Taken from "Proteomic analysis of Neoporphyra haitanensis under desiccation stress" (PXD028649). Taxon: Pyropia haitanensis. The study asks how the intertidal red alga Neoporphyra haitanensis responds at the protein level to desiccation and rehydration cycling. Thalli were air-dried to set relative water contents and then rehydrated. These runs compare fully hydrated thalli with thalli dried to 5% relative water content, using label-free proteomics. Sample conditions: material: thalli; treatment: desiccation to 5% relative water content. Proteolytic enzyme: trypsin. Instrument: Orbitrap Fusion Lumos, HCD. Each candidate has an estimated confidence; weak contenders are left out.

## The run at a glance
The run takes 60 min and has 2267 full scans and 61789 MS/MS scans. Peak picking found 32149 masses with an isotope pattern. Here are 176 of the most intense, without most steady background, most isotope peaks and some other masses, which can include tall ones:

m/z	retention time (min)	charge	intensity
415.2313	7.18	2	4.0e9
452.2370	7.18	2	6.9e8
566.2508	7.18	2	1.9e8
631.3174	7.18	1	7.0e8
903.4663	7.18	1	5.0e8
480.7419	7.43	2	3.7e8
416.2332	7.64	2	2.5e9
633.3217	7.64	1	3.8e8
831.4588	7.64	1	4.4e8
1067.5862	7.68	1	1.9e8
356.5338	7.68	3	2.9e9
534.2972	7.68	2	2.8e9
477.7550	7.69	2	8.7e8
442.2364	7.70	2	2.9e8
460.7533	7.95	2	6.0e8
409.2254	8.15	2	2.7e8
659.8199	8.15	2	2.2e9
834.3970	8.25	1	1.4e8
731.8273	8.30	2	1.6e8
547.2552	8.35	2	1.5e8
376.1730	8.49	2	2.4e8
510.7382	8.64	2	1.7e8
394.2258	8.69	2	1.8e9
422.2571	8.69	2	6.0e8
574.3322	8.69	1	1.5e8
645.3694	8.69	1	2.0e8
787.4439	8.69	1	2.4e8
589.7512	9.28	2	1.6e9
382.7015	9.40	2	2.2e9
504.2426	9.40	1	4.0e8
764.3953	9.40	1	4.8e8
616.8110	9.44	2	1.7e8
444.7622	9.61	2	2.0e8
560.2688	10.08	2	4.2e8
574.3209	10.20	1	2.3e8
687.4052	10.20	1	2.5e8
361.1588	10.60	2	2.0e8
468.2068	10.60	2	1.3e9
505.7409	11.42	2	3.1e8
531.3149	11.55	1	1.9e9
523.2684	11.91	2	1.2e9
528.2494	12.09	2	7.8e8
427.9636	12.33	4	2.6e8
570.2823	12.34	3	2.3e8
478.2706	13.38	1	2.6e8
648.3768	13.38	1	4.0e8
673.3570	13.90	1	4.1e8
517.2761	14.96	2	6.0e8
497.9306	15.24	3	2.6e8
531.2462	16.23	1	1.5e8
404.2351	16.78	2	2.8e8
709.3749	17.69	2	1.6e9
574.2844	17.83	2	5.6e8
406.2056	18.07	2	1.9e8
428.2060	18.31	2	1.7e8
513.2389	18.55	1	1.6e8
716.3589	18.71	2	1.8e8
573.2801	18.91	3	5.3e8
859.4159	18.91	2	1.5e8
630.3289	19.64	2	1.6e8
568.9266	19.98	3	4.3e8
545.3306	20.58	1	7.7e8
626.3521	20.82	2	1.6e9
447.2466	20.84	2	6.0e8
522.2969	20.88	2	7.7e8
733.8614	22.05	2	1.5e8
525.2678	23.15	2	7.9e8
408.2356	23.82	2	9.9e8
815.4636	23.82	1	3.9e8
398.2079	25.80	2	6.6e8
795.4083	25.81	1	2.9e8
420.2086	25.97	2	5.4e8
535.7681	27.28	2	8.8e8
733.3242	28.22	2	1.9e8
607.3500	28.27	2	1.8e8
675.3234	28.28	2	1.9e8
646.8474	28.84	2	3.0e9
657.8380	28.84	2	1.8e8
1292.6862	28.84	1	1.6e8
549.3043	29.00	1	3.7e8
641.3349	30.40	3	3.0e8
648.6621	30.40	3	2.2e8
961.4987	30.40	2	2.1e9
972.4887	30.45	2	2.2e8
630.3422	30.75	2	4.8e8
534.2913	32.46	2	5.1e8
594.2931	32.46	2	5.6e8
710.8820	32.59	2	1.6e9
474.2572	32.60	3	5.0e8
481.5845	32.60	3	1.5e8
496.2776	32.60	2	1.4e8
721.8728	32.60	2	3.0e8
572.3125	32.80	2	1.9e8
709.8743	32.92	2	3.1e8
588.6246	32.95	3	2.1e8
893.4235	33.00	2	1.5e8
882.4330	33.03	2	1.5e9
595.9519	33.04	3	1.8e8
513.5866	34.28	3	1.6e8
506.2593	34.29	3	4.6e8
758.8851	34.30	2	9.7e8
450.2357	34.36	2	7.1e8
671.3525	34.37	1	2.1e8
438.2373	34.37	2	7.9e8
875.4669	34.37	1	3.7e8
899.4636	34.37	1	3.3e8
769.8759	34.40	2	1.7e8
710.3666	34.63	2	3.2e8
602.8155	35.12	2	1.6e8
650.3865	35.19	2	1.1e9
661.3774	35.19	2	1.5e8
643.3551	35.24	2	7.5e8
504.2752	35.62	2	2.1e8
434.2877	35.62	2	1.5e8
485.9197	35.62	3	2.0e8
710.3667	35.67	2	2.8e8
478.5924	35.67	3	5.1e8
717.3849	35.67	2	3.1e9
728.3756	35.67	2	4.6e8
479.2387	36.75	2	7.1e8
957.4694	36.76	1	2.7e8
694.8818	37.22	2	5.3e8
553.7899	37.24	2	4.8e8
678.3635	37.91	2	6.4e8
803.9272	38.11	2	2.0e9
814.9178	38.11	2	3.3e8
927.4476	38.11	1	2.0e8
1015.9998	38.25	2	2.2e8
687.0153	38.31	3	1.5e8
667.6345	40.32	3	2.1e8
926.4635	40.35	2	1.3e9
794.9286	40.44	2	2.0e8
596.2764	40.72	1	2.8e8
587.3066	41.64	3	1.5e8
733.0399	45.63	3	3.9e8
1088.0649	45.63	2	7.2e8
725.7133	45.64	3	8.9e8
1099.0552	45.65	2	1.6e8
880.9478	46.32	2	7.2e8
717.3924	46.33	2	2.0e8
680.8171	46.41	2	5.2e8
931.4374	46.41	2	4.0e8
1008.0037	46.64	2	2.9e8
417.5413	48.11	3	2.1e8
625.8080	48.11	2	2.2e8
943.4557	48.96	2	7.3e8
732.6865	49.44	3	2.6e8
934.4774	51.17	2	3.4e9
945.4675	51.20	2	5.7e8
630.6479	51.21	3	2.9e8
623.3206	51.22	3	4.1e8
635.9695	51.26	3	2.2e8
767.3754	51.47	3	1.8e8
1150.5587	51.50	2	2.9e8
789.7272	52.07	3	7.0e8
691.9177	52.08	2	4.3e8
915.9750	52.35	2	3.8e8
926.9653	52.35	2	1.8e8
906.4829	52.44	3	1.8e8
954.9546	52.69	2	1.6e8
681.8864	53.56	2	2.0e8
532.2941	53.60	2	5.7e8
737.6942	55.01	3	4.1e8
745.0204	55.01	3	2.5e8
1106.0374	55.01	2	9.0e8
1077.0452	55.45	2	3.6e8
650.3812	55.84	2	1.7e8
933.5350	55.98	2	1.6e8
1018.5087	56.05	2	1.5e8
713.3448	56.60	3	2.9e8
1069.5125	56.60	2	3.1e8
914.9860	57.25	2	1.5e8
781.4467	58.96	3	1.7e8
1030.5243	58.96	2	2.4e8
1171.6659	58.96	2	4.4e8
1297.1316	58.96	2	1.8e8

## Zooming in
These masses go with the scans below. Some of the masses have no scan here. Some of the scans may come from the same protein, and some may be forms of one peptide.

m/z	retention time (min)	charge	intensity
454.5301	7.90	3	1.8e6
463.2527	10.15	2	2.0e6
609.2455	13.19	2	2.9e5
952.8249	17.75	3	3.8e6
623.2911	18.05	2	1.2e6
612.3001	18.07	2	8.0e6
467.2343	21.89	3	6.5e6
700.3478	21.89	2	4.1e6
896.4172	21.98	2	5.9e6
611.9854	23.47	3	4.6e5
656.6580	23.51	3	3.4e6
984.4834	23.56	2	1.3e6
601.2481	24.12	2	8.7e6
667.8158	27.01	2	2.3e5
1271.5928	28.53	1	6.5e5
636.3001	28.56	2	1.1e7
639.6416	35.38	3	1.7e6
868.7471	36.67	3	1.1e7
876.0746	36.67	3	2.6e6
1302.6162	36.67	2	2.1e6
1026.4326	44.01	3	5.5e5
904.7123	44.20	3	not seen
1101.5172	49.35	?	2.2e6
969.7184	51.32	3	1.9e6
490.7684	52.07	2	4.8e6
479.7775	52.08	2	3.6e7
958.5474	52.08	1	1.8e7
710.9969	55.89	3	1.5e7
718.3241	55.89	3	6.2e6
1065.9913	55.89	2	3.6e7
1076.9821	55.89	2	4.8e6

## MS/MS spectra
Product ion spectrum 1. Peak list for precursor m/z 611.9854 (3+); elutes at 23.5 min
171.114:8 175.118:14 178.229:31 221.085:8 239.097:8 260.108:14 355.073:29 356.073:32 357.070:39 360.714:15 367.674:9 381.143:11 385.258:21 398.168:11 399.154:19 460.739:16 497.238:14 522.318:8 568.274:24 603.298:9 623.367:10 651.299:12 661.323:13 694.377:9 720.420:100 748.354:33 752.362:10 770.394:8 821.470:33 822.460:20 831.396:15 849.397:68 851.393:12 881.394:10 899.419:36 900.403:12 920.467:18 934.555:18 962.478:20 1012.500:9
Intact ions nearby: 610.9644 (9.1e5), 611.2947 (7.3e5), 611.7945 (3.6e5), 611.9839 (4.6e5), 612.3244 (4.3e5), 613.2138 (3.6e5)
Peptide call: [Gln->pyro-Glu]-QATDVATTELTPTHPIR (firm)
Protein: Uncharacterized protein (I4F81_000676, A0ACC3BJH8, Pyropia yezoensis)
Identified fragments:
- y1, 175.118
- y3, 385.258
- y4, 522.318
- y5, 623.367
- y6, 720.420
- y6++, 360.714
- y7, 821.470
- y8, 934.555
- b4, 399.154
- b9, 900.403
- b4-H2O, 381.143

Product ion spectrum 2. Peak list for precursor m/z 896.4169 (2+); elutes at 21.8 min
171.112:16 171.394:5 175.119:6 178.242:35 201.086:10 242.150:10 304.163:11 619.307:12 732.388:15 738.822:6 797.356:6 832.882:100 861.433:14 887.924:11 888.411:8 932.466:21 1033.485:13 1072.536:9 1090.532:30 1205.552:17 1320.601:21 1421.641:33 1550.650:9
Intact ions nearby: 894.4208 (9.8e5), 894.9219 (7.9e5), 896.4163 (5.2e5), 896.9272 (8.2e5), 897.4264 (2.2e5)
Peptide call: VAAETDDGTAELSVEER (firm)
Protein: Uncharacterized protein (I4F81_000676, A0ACC3BJH8, Pyropia yezoensis)
Identified fragments:
- y1, 175.119
- y2, 304.163
- y5, 619.307
- y6, 732.388
- y7, 861.433
- y8, 932.466
- y10, 1090.532
- y11, 1205.552
- y12, 1320.601
- y13, 1421.641
- b2, 171.112
- b3, 242.150
- y10-H2O, 1072.536
- internal AE, 201.086

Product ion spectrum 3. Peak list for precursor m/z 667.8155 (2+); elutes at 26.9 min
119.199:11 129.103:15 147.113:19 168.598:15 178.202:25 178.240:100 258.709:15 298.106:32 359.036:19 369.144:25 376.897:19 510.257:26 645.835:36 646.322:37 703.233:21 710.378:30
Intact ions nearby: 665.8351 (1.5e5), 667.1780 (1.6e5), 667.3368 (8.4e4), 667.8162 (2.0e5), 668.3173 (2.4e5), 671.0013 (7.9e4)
Peptide call: [Gln->pyro-Glu]-QDAAQQSLEAYK (good)
Protein: a variant or close relative of Uncharacterized protein (I4F81_000676, A0ACC3BJH8, Pyropia yezoensis)
Identified fragments:
- y1, 147.113
- y4, 510.257
- y6, 710.378
- b3, 298.106
- b4, 369.144
- y1-H2O, 129.103

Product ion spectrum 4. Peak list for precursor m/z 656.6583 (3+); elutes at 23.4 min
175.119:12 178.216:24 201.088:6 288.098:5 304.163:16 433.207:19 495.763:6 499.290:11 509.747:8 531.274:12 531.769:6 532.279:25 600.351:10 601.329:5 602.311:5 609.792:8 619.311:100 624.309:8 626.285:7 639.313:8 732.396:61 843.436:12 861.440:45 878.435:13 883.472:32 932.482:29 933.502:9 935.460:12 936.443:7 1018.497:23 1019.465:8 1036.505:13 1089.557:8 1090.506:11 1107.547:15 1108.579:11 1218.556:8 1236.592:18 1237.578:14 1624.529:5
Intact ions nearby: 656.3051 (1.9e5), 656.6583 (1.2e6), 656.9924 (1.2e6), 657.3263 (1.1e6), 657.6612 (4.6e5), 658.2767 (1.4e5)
Peptide call: KVAAETYDGTAELSVEER (firm)
Protein: a variant or close relative of Uncharacterized protein (I4F81_000676, A0ACC3BJH8, Pyropia yezoensis)
Identified fragments:
- y1, 175.119
- y2, 304.163
- y3, 433.207
- y4, 532.279
- y5, 619.311
- y6, 732.396
- y7, 861.440
- y8, 932.482
- b5, 499.290
- b6, 600.351
- b8, 878.435
- b9, 935.460
- b10, 1036.505
- b11, 1107.547
- b12, 1236.592
- y7-H2O, 843.436
- b10-H2O, 1018.497
- b10-NH3, 1019.465
- b10-H2O++, 509.747
- b11-NH3, 1090.506
- b12-H2O, 1218.556
- b12-H2O++, 609.792
- internal AE, 201.088

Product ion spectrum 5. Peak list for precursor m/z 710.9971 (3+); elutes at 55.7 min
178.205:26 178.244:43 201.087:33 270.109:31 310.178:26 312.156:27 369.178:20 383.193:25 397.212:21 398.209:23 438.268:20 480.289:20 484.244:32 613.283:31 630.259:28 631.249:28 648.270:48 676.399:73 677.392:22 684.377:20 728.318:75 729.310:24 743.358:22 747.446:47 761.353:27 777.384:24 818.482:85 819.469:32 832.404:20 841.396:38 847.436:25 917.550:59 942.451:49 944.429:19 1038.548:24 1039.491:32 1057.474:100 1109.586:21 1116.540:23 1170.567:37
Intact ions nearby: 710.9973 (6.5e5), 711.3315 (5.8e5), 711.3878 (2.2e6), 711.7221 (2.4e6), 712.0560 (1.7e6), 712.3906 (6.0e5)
Peptide call: QAFDDAIAELDTLDESSYK (firm)
Protein: Uncharacterized protein (I4F81_000676, A0ACC3BJH8, Pyropia yezoensis)
Identified fragments:
- y2, 310.178
- y3, 397.212
- y4, 484.244
- y5, 613.283
- y6, 728.318
- y7, 841.396
- y8, 942.451
- y9, 1057.474
- y10, 1170.567
- b6, 648.270
- b7, 761.353
- b8, 832.404
- b6-H2O, 630.259
- b6-NH3, 631.249
Further peaks fit a co-eluting peptide: LAEAWLYPDGVVAAPVVAYK [z=3] - y4 480.289, b6 684.377, y7 747.446, y8 818.482, y9 917.550, b10 1116.540

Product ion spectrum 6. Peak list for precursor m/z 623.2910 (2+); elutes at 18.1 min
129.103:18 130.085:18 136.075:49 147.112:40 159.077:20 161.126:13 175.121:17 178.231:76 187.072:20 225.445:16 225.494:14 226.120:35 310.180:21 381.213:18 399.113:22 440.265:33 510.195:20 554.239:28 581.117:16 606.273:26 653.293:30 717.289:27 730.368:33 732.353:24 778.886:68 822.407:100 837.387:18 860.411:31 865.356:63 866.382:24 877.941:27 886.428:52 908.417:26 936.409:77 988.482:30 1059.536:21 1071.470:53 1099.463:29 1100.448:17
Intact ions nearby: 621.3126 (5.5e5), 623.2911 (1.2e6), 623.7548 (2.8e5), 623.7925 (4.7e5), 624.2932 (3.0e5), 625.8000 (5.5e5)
Peptide call: DAAQQSLEAYK, carrying a sodium ion in place of a proton (+21.982 Da) at an undetermined site (good)
Protein: Uncharacterized protein (I4F81_000676, A0ACC3BJH8, Pyropia yezoensis)
Identified fragments:
- y1, 147.112
- y2, 310.180
- y3, 381.213
- y6, 732.353
- y7, 860.411
- y8, 988.482
- b2, 187.072
- b8, 865.356
- b9, 936.409
- b10, 1099.463
- y1-H2O, 129.103
- y1-NH3, 130.085
- a2, 159.077
- a10, 1071.470
- imm Y, 136.075

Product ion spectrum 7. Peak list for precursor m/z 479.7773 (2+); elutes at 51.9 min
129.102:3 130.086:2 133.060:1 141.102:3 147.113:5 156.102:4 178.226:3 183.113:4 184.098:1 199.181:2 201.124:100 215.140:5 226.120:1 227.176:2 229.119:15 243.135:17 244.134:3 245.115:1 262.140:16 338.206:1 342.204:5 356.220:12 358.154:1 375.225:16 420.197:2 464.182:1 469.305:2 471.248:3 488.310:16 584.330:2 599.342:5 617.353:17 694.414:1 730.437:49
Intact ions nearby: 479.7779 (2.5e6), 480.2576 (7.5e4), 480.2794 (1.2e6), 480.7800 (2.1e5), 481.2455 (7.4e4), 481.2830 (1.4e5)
Peptide call: DILEILDK (firm)
Protein: Uncharacterized protein (I4F81_000676, A0ACC3BJH8, Pyropia yezoensis)
Identified fragments:
- y1, 147.113
- y2, 262.140
- y3, 375.225
- y4, 488.310
- y5, 617.353
- y6, 730.437
- b2, 229.119
- b3, 342.204
- b4, 471.248
- b5, 584.330
- y1-H2O, 129.102
- y1-NH3, 130.086
- y2-NH3, 245.115
- y5-H2O, 599.342
- a2, 201.124
- internal IL-CO, 199.181
- internal LE-CO, 215.140
- internal IL, 227.176
- internal LE, 243.135
- internal ILE-H2O, 338.206
- internal ILE, 356.220
- internal ILEI, 469.305

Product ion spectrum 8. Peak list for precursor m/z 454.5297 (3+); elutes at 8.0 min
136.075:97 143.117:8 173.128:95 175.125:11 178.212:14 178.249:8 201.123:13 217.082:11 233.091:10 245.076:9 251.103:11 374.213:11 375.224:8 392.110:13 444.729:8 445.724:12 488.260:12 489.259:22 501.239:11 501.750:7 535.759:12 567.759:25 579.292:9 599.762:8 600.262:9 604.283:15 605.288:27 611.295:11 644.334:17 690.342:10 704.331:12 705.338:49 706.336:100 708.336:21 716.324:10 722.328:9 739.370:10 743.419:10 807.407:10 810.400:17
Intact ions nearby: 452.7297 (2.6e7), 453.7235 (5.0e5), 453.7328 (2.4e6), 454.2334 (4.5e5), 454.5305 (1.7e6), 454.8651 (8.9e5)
Peptide call: YDEM[Oxidation]VEEM[Oxidation]RK (good)
Protein: Uncharacterized protein (I4F81_000676, A0ACC3BJH8, Pyropia yezoensis)
Identified fragments:
- y4, 579.292
- y5, 708.336
- y6, 807.407
- y9++, 599.762
- y5-CH4SO, 644.334
- y9-CH4SO++, 567.759
- a2, 251.103
- imm Y, 136.075
- y9++ isotope, 600.262

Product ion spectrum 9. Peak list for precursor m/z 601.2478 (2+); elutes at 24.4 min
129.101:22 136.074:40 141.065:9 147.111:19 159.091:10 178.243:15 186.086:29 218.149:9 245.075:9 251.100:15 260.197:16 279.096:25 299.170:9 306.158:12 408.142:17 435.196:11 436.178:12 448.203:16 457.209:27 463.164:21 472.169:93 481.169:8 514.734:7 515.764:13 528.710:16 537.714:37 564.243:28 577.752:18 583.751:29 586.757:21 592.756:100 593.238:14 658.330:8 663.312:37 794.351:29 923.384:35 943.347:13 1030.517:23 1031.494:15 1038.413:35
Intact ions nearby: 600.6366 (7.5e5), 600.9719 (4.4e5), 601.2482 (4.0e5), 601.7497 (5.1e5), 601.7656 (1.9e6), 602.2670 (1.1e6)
Peptide call: YDEMVEEMR (firm)
Protein: Uncharacterized protein (I4F81_000676, A0ACC3BJH8, Pyropia yezoensis)
Identified fragments:
- y2, 306.158
- y3, 435.196
- y4, 564.243
- y5, 663.312
- y6, 794.351
- y7, 923.384
- y8, 1038.413
- b2, 279.096
- b3, 408.142
- a2, 251.100
- imm Y, 136.074

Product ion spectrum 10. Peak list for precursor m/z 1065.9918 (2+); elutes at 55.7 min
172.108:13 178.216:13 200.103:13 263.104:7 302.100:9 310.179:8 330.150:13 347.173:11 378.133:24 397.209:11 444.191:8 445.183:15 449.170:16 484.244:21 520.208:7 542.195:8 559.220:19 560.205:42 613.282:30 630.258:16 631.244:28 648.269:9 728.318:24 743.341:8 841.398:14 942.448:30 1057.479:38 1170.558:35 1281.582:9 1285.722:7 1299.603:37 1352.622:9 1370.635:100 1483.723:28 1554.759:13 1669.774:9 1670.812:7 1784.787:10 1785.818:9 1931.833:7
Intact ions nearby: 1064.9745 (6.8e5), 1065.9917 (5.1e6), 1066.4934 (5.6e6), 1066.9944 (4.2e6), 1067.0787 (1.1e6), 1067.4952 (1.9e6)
Same neutral mass as scan 5, at another charge and at about the same time. Shared peaks include scan 5's y3, y4, y5, y6, y7, y8, y9 and y10.
Peptide call: QAFDDAIAELDTLDESSYK (firm)
Protein: Uncharacterized protein (I4F81_000676, A0ACC3BJH8, Pyropia yezoensis)
Identified fragments:
- y2, 310.179
- y3, 397.209
- y4, 484.244
- y5, 613.282
- y6, 728.318
- y7, 841.398
- y8, 942.448
- y9, 1057.479
- y10, 1170.558
- y11, 1299.603
- y12, 1370.635
- y13, 1483.723
- y14, 1554.759
- y15, 1669.774
- y16, 1784.787
- b2, 200.103
- b3, 347.173
- b6, 648.269
- y11-H2O, 1281.582
- y12-H2O, 1352.622
- b3-NH3, 330.150
- b4-H2O, 444.191
- b5-H2O, 559.220
- b5-NH3, 560.205
- b6-H2O, 630.258
- b6-NH3, 631.244
- b7-H2O, 743.341
- a2, 172.108
- internal FD, 263.104
- internal DDA, 302.100
- internal FDD, 378.133
- internal AFDD, 449.170

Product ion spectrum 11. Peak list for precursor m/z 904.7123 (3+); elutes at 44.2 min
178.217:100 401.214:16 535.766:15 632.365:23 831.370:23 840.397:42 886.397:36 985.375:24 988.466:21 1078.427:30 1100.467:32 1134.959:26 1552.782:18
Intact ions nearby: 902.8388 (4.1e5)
Peptide call: DNLTLWSSSDADVDAPGDAEDDEPR + a sodium ion in place of a proton (+21.982 Da) (site open) (tentative)
Protein: Uncharacterized protein (I4F81_000676, A0ACC3BJH8, Pyropia yezoensis), if the peptide is right
Identified fragments:
- y3, 401.214
- y10, 1100.467
- y19++, 985.375
- y20++, 1078.427
- y21++, 1134.959

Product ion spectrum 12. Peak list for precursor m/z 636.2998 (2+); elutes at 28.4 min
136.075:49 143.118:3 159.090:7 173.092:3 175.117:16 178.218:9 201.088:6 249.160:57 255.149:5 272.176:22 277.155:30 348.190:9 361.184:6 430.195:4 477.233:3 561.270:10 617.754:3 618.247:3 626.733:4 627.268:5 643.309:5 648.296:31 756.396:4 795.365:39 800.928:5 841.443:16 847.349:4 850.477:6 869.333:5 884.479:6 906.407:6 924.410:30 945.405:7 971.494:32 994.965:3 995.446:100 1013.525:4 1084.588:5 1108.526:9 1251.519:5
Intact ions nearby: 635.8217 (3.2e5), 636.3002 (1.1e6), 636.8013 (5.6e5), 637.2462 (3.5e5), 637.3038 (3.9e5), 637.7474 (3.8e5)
Peptide call: YLAEFSAEADR (firm)
Protein: Uncharacterized protein (I4F81_000676, A0ACC3BJH8, Pyropia yezoensis)
Identified fragments:
- y1, 175.117
- y3, 361.184
- y5, 561.270
- y6, 648.296
- y7, 795.365
- y8, 924.410
- y9, 995.446
- y10, 1108.526
- b2, 277.155
- b3, 348.190
- b4, 477.233
- y8-H2O, 906.407
- a2, 249.160
- internal AE-CO, 173.092
- internal AE, 201.088
- imm Y, 136.075

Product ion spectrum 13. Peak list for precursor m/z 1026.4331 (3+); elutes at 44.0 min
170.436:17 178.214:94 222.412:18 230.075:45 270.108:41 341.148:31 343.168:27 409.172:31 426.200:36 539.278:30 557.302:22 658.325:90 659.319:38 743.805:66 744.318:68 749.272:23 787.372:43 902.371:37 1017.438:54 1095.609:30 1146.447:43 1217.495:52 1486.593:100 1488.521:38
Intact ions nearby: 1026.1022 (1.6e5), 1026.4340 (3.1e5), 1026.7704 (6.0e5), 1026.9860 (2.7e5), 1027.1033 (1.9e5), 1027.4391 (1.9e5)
Peptide call: DNLTLWSSSDADVDAPGDAEDDEPREGAE selected as M+1 (good)
Protein: Uncharacterized protein (I4F81_000676, A0ACC3BJH8, Pyropia yezoensis)
Identified fragments:
- y6, 658.325
- y7, 787.372
- y8, 902.371
- y10, 1146.447
- y11, 1217.495
- y14, 1486.593
- y14++, 743.805
- b2, 230.075
- b3, 343.168
- b5, 557.302
- b4-H2O, 426.200
- b5-H2O, 539.278
- internal PGD, 270.108
- internal DAPG, 341.148

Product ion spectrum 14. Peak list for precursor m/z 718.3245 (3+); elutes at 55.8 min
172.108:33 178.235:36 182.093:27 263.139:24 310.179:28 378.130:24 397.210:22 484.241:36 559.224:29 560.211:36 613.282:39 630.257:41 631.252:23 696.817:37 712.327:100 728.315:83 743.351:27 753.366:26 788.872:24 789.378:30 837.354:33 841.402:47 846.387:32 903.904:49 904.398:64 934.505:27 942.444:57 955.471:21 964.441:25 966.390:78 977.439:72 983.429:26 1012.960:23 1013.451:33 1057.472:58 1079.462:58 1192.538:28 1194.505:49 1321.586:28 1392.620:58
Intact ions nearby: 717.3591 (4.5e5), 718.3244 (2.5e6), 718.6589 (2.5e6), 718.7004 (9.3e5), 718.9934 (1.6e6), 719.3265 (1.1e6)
Relative to scan 5, this peptide measures about 21.98 Da heavier. The peaks in common include scan 5's y2, y3, y4, y5, y6, y7 and y8. Shifted by that mass: scan 5's y9 to 1079.462, y10 to 1192.538.
Peptide call: QAFDDAIAELDTLDESSYK and a sodium ion in place of a proton (+21.982 Da), position not fixed by the fragments (good)
Protein: Uncharacterized protein (I4F81_000676, A0ACC3BJH8, Pyropia yezoensis)
Identified fragments:
- y2, 310.179
- y3, 397.210
- y4, 484.241
- y5, 613.282
- y6, 728.315
- y7, 841.402
- y8, 942.444
- y9, 1079.462
- y10, 1192.538
- y11, 1321.586
- y12, 1392.620
- y12++, 696.817
- y13++, 753.366
- y14++, 788.872
- y15++, 846.387
- y16++, 903.904
- y17++, 977.439
- y18++, 1012.960
- b2-H2O, 182.093
- b5-H2O, 559.224
- b5-NH3, 560.211
- b6-H2O, 630.257
- b6-NH3, 631.252
- b7-H2O, 743.351
- b10-NH3, 1057.472
- b11-NH3, 1194.505
- a2, 172.108
- precursor-H2O+++, 712.327
- internal FDD, 378.130
- y14++ isotope, 789.378
- y16++ isotope, 904.398

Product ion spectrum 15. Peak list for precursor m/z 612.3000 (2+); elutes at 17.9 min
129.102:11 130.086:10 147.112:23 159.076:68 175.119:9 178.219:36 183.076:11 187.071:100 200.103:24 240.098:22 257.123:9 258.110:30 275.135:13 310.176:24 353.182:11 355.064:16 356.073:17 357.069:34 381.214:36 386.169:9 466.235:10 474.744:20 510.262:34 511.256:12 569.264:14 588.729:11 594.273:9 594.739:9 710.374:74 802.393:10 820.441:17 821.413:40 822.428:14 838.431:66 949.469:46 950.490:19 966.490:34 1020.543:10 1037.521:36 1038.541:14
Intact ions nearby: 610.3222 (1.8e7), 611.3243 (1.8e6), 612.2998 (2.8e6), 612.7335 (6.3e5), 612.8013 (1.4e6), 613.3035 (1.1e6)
Against scan 6, this peptide measures about 21.98 Da lighter. Recurring here: that scan's b2, y1, y2 and y3. Moved by the same mass: scan 6's y6 to 710.374, y7 to 838.431, y8 to 966.490.
Peptide call: DAAQQSLEAYK (firm)
Protein: Uncharacterized protein (I4F81_000676, A0ACC3BJH8, Pyropia yezoensis)
Identified fragments:
- y1, 147.112
- y2, 310.176
- y3, 381.214
- y4, 510.262
- y6, 710.374
- y7, 838.431
- y8, 966.490
- y9, 1037.521
- b2, 187.071
- b3, 258.110
- b4, 386.169
- y1-H2O, 129.102
- y1-NH3, 130.086
- y7-NH3, 821.413
- y8-NH3, 949.469
- y8-H2O++, 474.744
- b3-H2O, 240.098
- a2, 159.076
- internal AQ, 200.103
- internal QQ, 257.123

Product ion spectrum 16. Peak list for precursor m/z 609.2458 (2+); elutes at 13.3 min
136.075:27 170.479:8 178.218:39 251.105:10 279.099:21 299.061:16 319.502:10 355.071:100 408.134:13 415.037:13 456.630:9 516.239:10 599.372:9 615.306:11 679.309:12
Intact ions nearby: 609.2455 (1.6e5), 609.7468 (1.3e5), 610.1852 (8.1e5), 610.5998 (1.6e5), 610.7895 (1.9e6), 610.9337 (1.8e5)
Compared with scan 9, this peptide measures about 16.00 Da heavier. Shared peaks include that scan's b2 and b3. Moved by the same mass: scan 9's y5 to 679.309.
Peptide call: YDEMVEEM[Oxidation]R (good)
Protein: Uncharacterized protein (I4F81_000676, A0ACC3BJH8, Pyropia yezoensis)
Identified fragments:
- y5, 679.309
- b2, 279.099
- b3, 408.134
- y4-CH4SO, 516.239
- y5-CH4SO, 615.306
- a2, 251.105
- imm Y, 136.075

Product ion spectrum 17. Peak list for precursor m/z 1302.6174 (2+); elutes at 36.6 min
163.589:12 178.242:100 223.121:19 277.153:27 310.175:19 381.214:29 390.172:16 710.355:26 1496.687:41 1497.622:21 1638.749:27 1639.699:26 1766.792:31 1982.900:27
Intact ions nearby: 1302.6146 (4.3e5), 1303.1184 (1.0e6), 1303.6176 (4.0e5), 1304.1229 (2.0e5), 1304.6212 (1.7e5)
Against scan 15, this peptide measures about 1380.63 Da heavier. Shared peaks include scan 15's y2 and y3. Shifted by that mass: that scan's b3 to 1638.749 (b15 here), b4 to 1766.792 (b16 here).
Peptide call: YLAEFSAEADRQDAAQQSLEAYK (good)
Protein: a variant or close relative of Uncharacterized protein (I4F81_000676, A0ACC3BJH8, Pyropia yezoensis)
Identified fragments:
- y2, 310.175
- y3, 381.214
- b2, 277.153
- b13, 1496.687
- b15, 1638.749
- b16, 1766.792

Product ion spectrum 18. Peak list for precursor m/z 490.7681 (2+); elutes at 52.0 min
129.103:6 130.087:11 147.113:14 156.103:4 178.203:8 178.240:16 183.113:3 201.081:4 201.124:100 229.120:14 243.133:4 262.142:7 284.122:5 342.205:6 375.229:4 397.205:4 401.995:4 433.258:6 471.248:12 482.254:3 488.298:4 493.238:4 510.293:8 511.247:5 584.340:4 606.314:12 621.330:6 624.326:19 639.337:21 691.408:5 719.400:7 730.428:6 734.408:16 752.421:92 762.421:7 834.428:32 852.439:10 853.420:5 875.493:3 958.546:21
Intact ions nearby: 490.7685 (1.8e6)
Peptide call: no reliable match

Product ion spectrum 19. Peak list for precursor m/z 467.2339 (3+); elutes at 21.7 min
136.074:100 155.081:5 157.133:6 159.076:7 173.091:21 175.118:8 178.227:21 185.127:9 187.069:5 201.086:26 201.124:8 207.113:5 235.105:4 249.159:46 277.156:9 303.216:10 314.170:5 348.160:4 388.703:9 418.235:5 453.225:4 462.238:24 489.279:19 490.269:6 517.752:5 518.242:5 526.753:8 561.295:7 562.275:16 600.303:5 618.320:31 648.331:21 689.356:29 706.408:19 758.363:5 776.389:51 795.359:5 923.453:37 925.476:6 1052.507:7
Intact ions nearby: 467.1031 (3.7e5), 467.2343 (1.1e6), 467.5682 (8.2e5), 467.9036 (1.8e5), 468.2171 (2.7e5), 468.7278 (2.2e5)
Relative to scan 12, the neutral mass is about 128.09 Da heavier. Shared peaks include scan 12's b2. Shifted by that mass: scan 12's y1 to 303.216 (y2 here), y3 to 489.279 (y4 here), y5 to 689.356 (y6 here), y6 to 776.389 (y7 here), y7 to 923.453 (y8 here).
Peptide call: YLAEFSAEADRK (firm)
Protein: Uncharacterized protein (I4F81_000676, A0ACC3BJH8, Pyropia yezoensis)
Identified fragments:
- y2, 303.216
- y3, 418.235
- y4, 489.279
- y5, 618.320
- y6, 689.356
- y7, 776.389
- y7++, 388.703
- y8, 923.453
- y8++, 462.238
- y9, 1052.507
- y9++, 526.753
- y10++, 562.275
- b2, 277.156
- y5-H2O, 600.303
- y8-H2O++, 453.225
- y9-H2O++, 517.752
- y9-NH3++, 518.242
- a2, 249.159
- internal LA-CO, 157.133
- internal SA, 159.076
- internal AE-CO, 173.091
- internal LA, 185.127
- internal AE, 201.086
- internal LAE, 314.170
- imm Y, 136.074

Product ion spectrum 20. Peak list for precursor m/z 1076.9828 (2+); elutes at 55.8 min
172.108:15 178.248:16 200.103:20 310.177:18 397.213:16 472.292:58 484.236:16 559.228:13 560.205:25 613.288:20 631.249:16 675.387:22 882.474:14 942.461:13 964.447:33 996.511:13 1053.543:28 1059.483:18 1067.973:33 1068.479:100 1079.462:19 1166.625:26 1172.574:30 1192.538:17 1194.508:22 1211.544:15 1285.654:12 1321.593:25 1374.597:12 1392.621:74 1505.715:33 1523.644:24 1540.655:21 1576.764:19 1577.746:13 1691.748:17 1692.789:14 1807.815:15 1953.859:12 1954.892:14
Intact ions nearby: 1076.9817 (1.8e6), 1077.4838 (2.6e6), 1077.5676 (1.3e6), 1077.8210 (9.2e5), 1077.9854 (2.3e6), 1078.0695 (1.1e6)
Same neutral mass as scan 14, in a different charge state and at about the same time. Shared peaks include that scan's y2, y3, y4, y5, y9, y10, y11 and y12.
Peptide call: QAFDDAIAELDTLDESSYK with a sodium ion in place of a proton (+21.982 Da) (unlocalised) (good)
Protein: Uncharacterized protein (I4F81_000676, A0ACC3BJH8, Pyropia yezoensis)
Identified fragments:
- y2, 310.177
- y3, 397.213
- y4, 484.236
- y5, 613.288
- y9, 1079.462
- y10, 1192.538
- y11, 1321.593
- y12, 1392.621
- y13, 1505.715
- y14, 1576.764
- y15, 1691.748
- y17, 1953.859
- b2, 200.103
- b14, 1540.655
- y12-H2O, 1374.597
- b5-NH3, 560.205
- b11-NH3, 1194.508
- b14-NH3, 1523.644
- a2, 172.108
- precursor-H2O++, 1067.973
- precursor-NH3++, 1068.479

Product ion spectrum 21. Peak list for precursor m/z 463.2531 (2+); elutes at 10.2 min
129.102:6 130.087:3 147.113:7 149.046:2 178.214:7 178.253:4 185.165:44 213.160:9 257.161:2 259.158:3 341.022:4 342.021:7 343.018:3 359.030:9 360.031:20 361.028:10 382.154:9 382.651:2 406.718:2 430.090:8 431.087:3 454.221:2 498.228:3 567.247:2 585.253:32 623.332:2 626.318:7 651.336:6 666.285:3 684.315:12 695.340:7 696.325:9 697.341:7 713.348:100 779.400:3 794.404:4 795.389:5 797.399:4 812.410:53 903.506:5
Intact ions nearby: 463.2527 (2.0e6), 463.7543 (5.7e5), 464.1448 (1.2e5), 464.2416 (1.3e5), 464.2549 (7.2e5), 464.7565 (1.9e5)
Peptide call: IVSSIEQK with a sodium ion in place of a proton (+21.982 Da); the site is not settled (good)
Protein: Uncharacterized protein (I4F81_000676, A0ACC3BJH8, Pyropia yezoensis)
Identified fragments:
- y1, 147.113
- y5, 626.318
- y6, 713.348
- y7, 812.410
- y7++, 406.718
- b2, 213.160
- b6, 651.336
- b7, 779.400
- y1-H2O, 129.102
- y1-NH3, 130.087
- y2-H2O, 257.161
- y6-H2O, 695.340
- y6-NH3, 696.325
- y7-H2O, 794.404
- y7-NH3, 795.389
- a2, 185.165

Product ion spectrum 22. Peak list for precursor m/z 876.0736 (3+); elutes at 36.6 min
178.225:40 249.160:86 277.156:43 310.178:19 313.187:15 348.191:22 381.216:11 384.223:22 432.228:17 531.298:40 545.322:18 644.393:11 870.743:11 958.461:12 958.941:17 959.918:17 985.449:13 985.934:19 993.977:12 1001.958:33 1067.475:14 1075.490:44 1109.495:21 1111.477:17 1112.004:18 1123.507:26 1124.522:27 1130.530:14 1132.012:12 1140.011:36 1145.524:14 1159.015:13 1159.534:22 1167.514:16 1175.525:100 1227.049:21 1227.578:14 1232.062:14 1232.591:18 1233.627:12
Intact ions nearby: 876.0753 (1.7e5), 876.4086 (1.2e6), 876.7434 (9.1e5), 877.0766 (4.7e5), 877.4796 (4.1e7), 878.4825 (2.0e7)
Peptide call: YLAEFSAEADRQDAAQQSLEAYK + a sodium ion in place of a proton (+21.982 Da) (site open) (tentative)
Protein: a variant or close relative of Uncharacterized protein (I4F81_000676, A0ACC3BJH8, Pyropia yezoensis), if the peptide is right
Identified fragments:
- y2, 310.178
- y3, 381.216
- y18++, 1001.958
- y19++, 1075.490
- y20++, 1140.011
- y21++, 1175.525
- y22++, 1232.062
- b2, 277.156
- b3, 348.191
- b17++, 958.941
- b20++, 1123.507
- b21++, 1159.015
- a2, 249.160

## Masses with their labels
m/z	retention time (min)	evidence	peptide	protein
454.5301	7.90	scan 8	YDEM[Oxidation]VEEM[Oxidation]RK	Uncharacterized protein (A0ACC3BJH8)
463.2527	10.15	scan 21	IVSSIEQK and a sodium ion in place of a proton (+21.982 Da), position not fixed by the fragments	Uncharacterized protein (A0ACC3BJH8)
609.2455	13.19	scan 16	YDEMVEEM[Oxidation]R	Uncharacterized protein (A0ACC3BJH8)
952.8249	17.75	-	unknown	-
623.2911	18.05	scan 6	DAAQQSLEAYK, carrying a sodium ion in place of a proton (+21.982 Da) at an undetermined site	Uncharacterized protein (A0ACC3BJH8)
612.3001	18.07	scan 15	DAAQQSLEAYK	Uncharacterized protein (A0ACC3BJH8)
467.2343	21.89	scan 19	YLAEFSAEADRK	Uncharacterized protein (A0ACC3BJH8)
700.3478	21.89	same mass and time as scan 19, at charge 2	YLAEFSAEADRK	Uncharacterized protein (A0ACC3BJH8)
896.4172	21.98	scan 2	VAAETDDGTAELSVEER	Uncharacterized protein (A0ACC3BJH8)
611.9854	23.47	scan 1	[Gln->pyro-Glu]-QATDVATTELTPTHPIR	Uncharacterized protein (A0ACC3BJH8)
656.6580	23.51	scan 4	KVAAETYDGTAELSVEER	a variant or close relative of Uncharacterized protein (A0ACC3BJH8)
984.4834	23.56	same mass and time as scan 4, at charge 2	KVAAETYDGTAELSVEER	a variant or close relative of Uncharacterized protein (A0ACC3BJH8)
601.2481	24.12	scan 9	YDEMVEEMR	Uncharacterized protein (A0ACC3BJH8)
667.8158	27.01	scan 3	[Gln->pyro-Glu]-QDAAQQSLEAYK	a variant or close relative of Uncharacterized protein (A0ACC3BJH8)
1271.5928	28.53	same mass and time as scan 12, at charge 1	YLAEFSAEADR	Uncharacterized protein (A0ACC3BJH8)
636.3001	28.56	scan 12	YLAEFSAEADR	Uncharacterized protein (A0ACC3BJH8)
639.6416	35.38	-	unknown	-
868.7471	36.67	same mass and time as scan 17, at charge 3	YLAEFSAEADRQDAAQQSLEAYK	a variant or close relative of Uncharacterized protein (A0ACC3BJH8)
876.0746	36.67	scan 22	YLAEFSAEADRQDAAQQSLEAYK + a sodium ion in place of a proton (+21.982 Da) (site open) (only a guess)	a variant or close relative of Uncharacterized protein (A0ACC3BJH8), if the peptide is right
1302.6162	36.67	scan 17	YLAEFSAEADRQDAAQQSLEAYK	a variant or close relative of Uncharacterized protein (A0ACC3BJH8)
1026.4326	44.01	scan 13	DNLTLWSSSDADVDAPGDAEDDEPREGAE selected as M+1	Uncharacterized protein (A0ACC3BJH8)
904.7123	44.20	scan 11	DNLTLWSSSDADVDAPGDAEDDEPR with a sodium ion in place of a proton (+21.982 Da) (unlocalised) (only a guess)	Uncharacterized protein (A0ACC3BJH8), if the peptide is right
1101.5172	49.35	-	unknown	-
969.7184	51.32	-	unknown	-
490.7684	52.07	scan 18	unknown	-
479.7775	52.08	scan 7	DILEILDK	Uncharacterized protein (A0ACC3BJH8)
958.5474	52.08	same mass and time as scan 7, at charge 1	DILEILDK	Uncharacterized protein (A0ACC3BJH8)
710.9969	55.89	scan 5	QAFDDAIAELDTLDESSYK	Uncharacterized protein (A0ACC3BJH8)
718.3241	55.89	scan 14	QAFDDAIAELDTLDESSYK plus a sodium ion in place of a proton (+21.982 Da), site not determined	Uncharacterized protein (A0ACC3BJH8)
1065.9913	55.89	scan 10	QAFDDAIAELDTLDESSYK	Uncharacterized protein (A0ACC3BJH8)
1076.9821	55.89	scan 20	QAFDDAIAELDTLDESSYK with a sodium ion in place of a proton (+21.982 Da) (unlocalised)	Uncharacterized protein (A0ACC3BJH8)

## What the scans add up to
- Scans 1, 2, 3, 4, 5, 6, 7, 8, 9, 10, 12, 13, 14, 15, 16, 17, 19, 20 and 21: 14 peptides of Uncharacterized protein (I4F81_000676, A0ACC3BJH8, Pyropia yezoensis) or of its close relatives. Scans 11 and 22 may belong here too.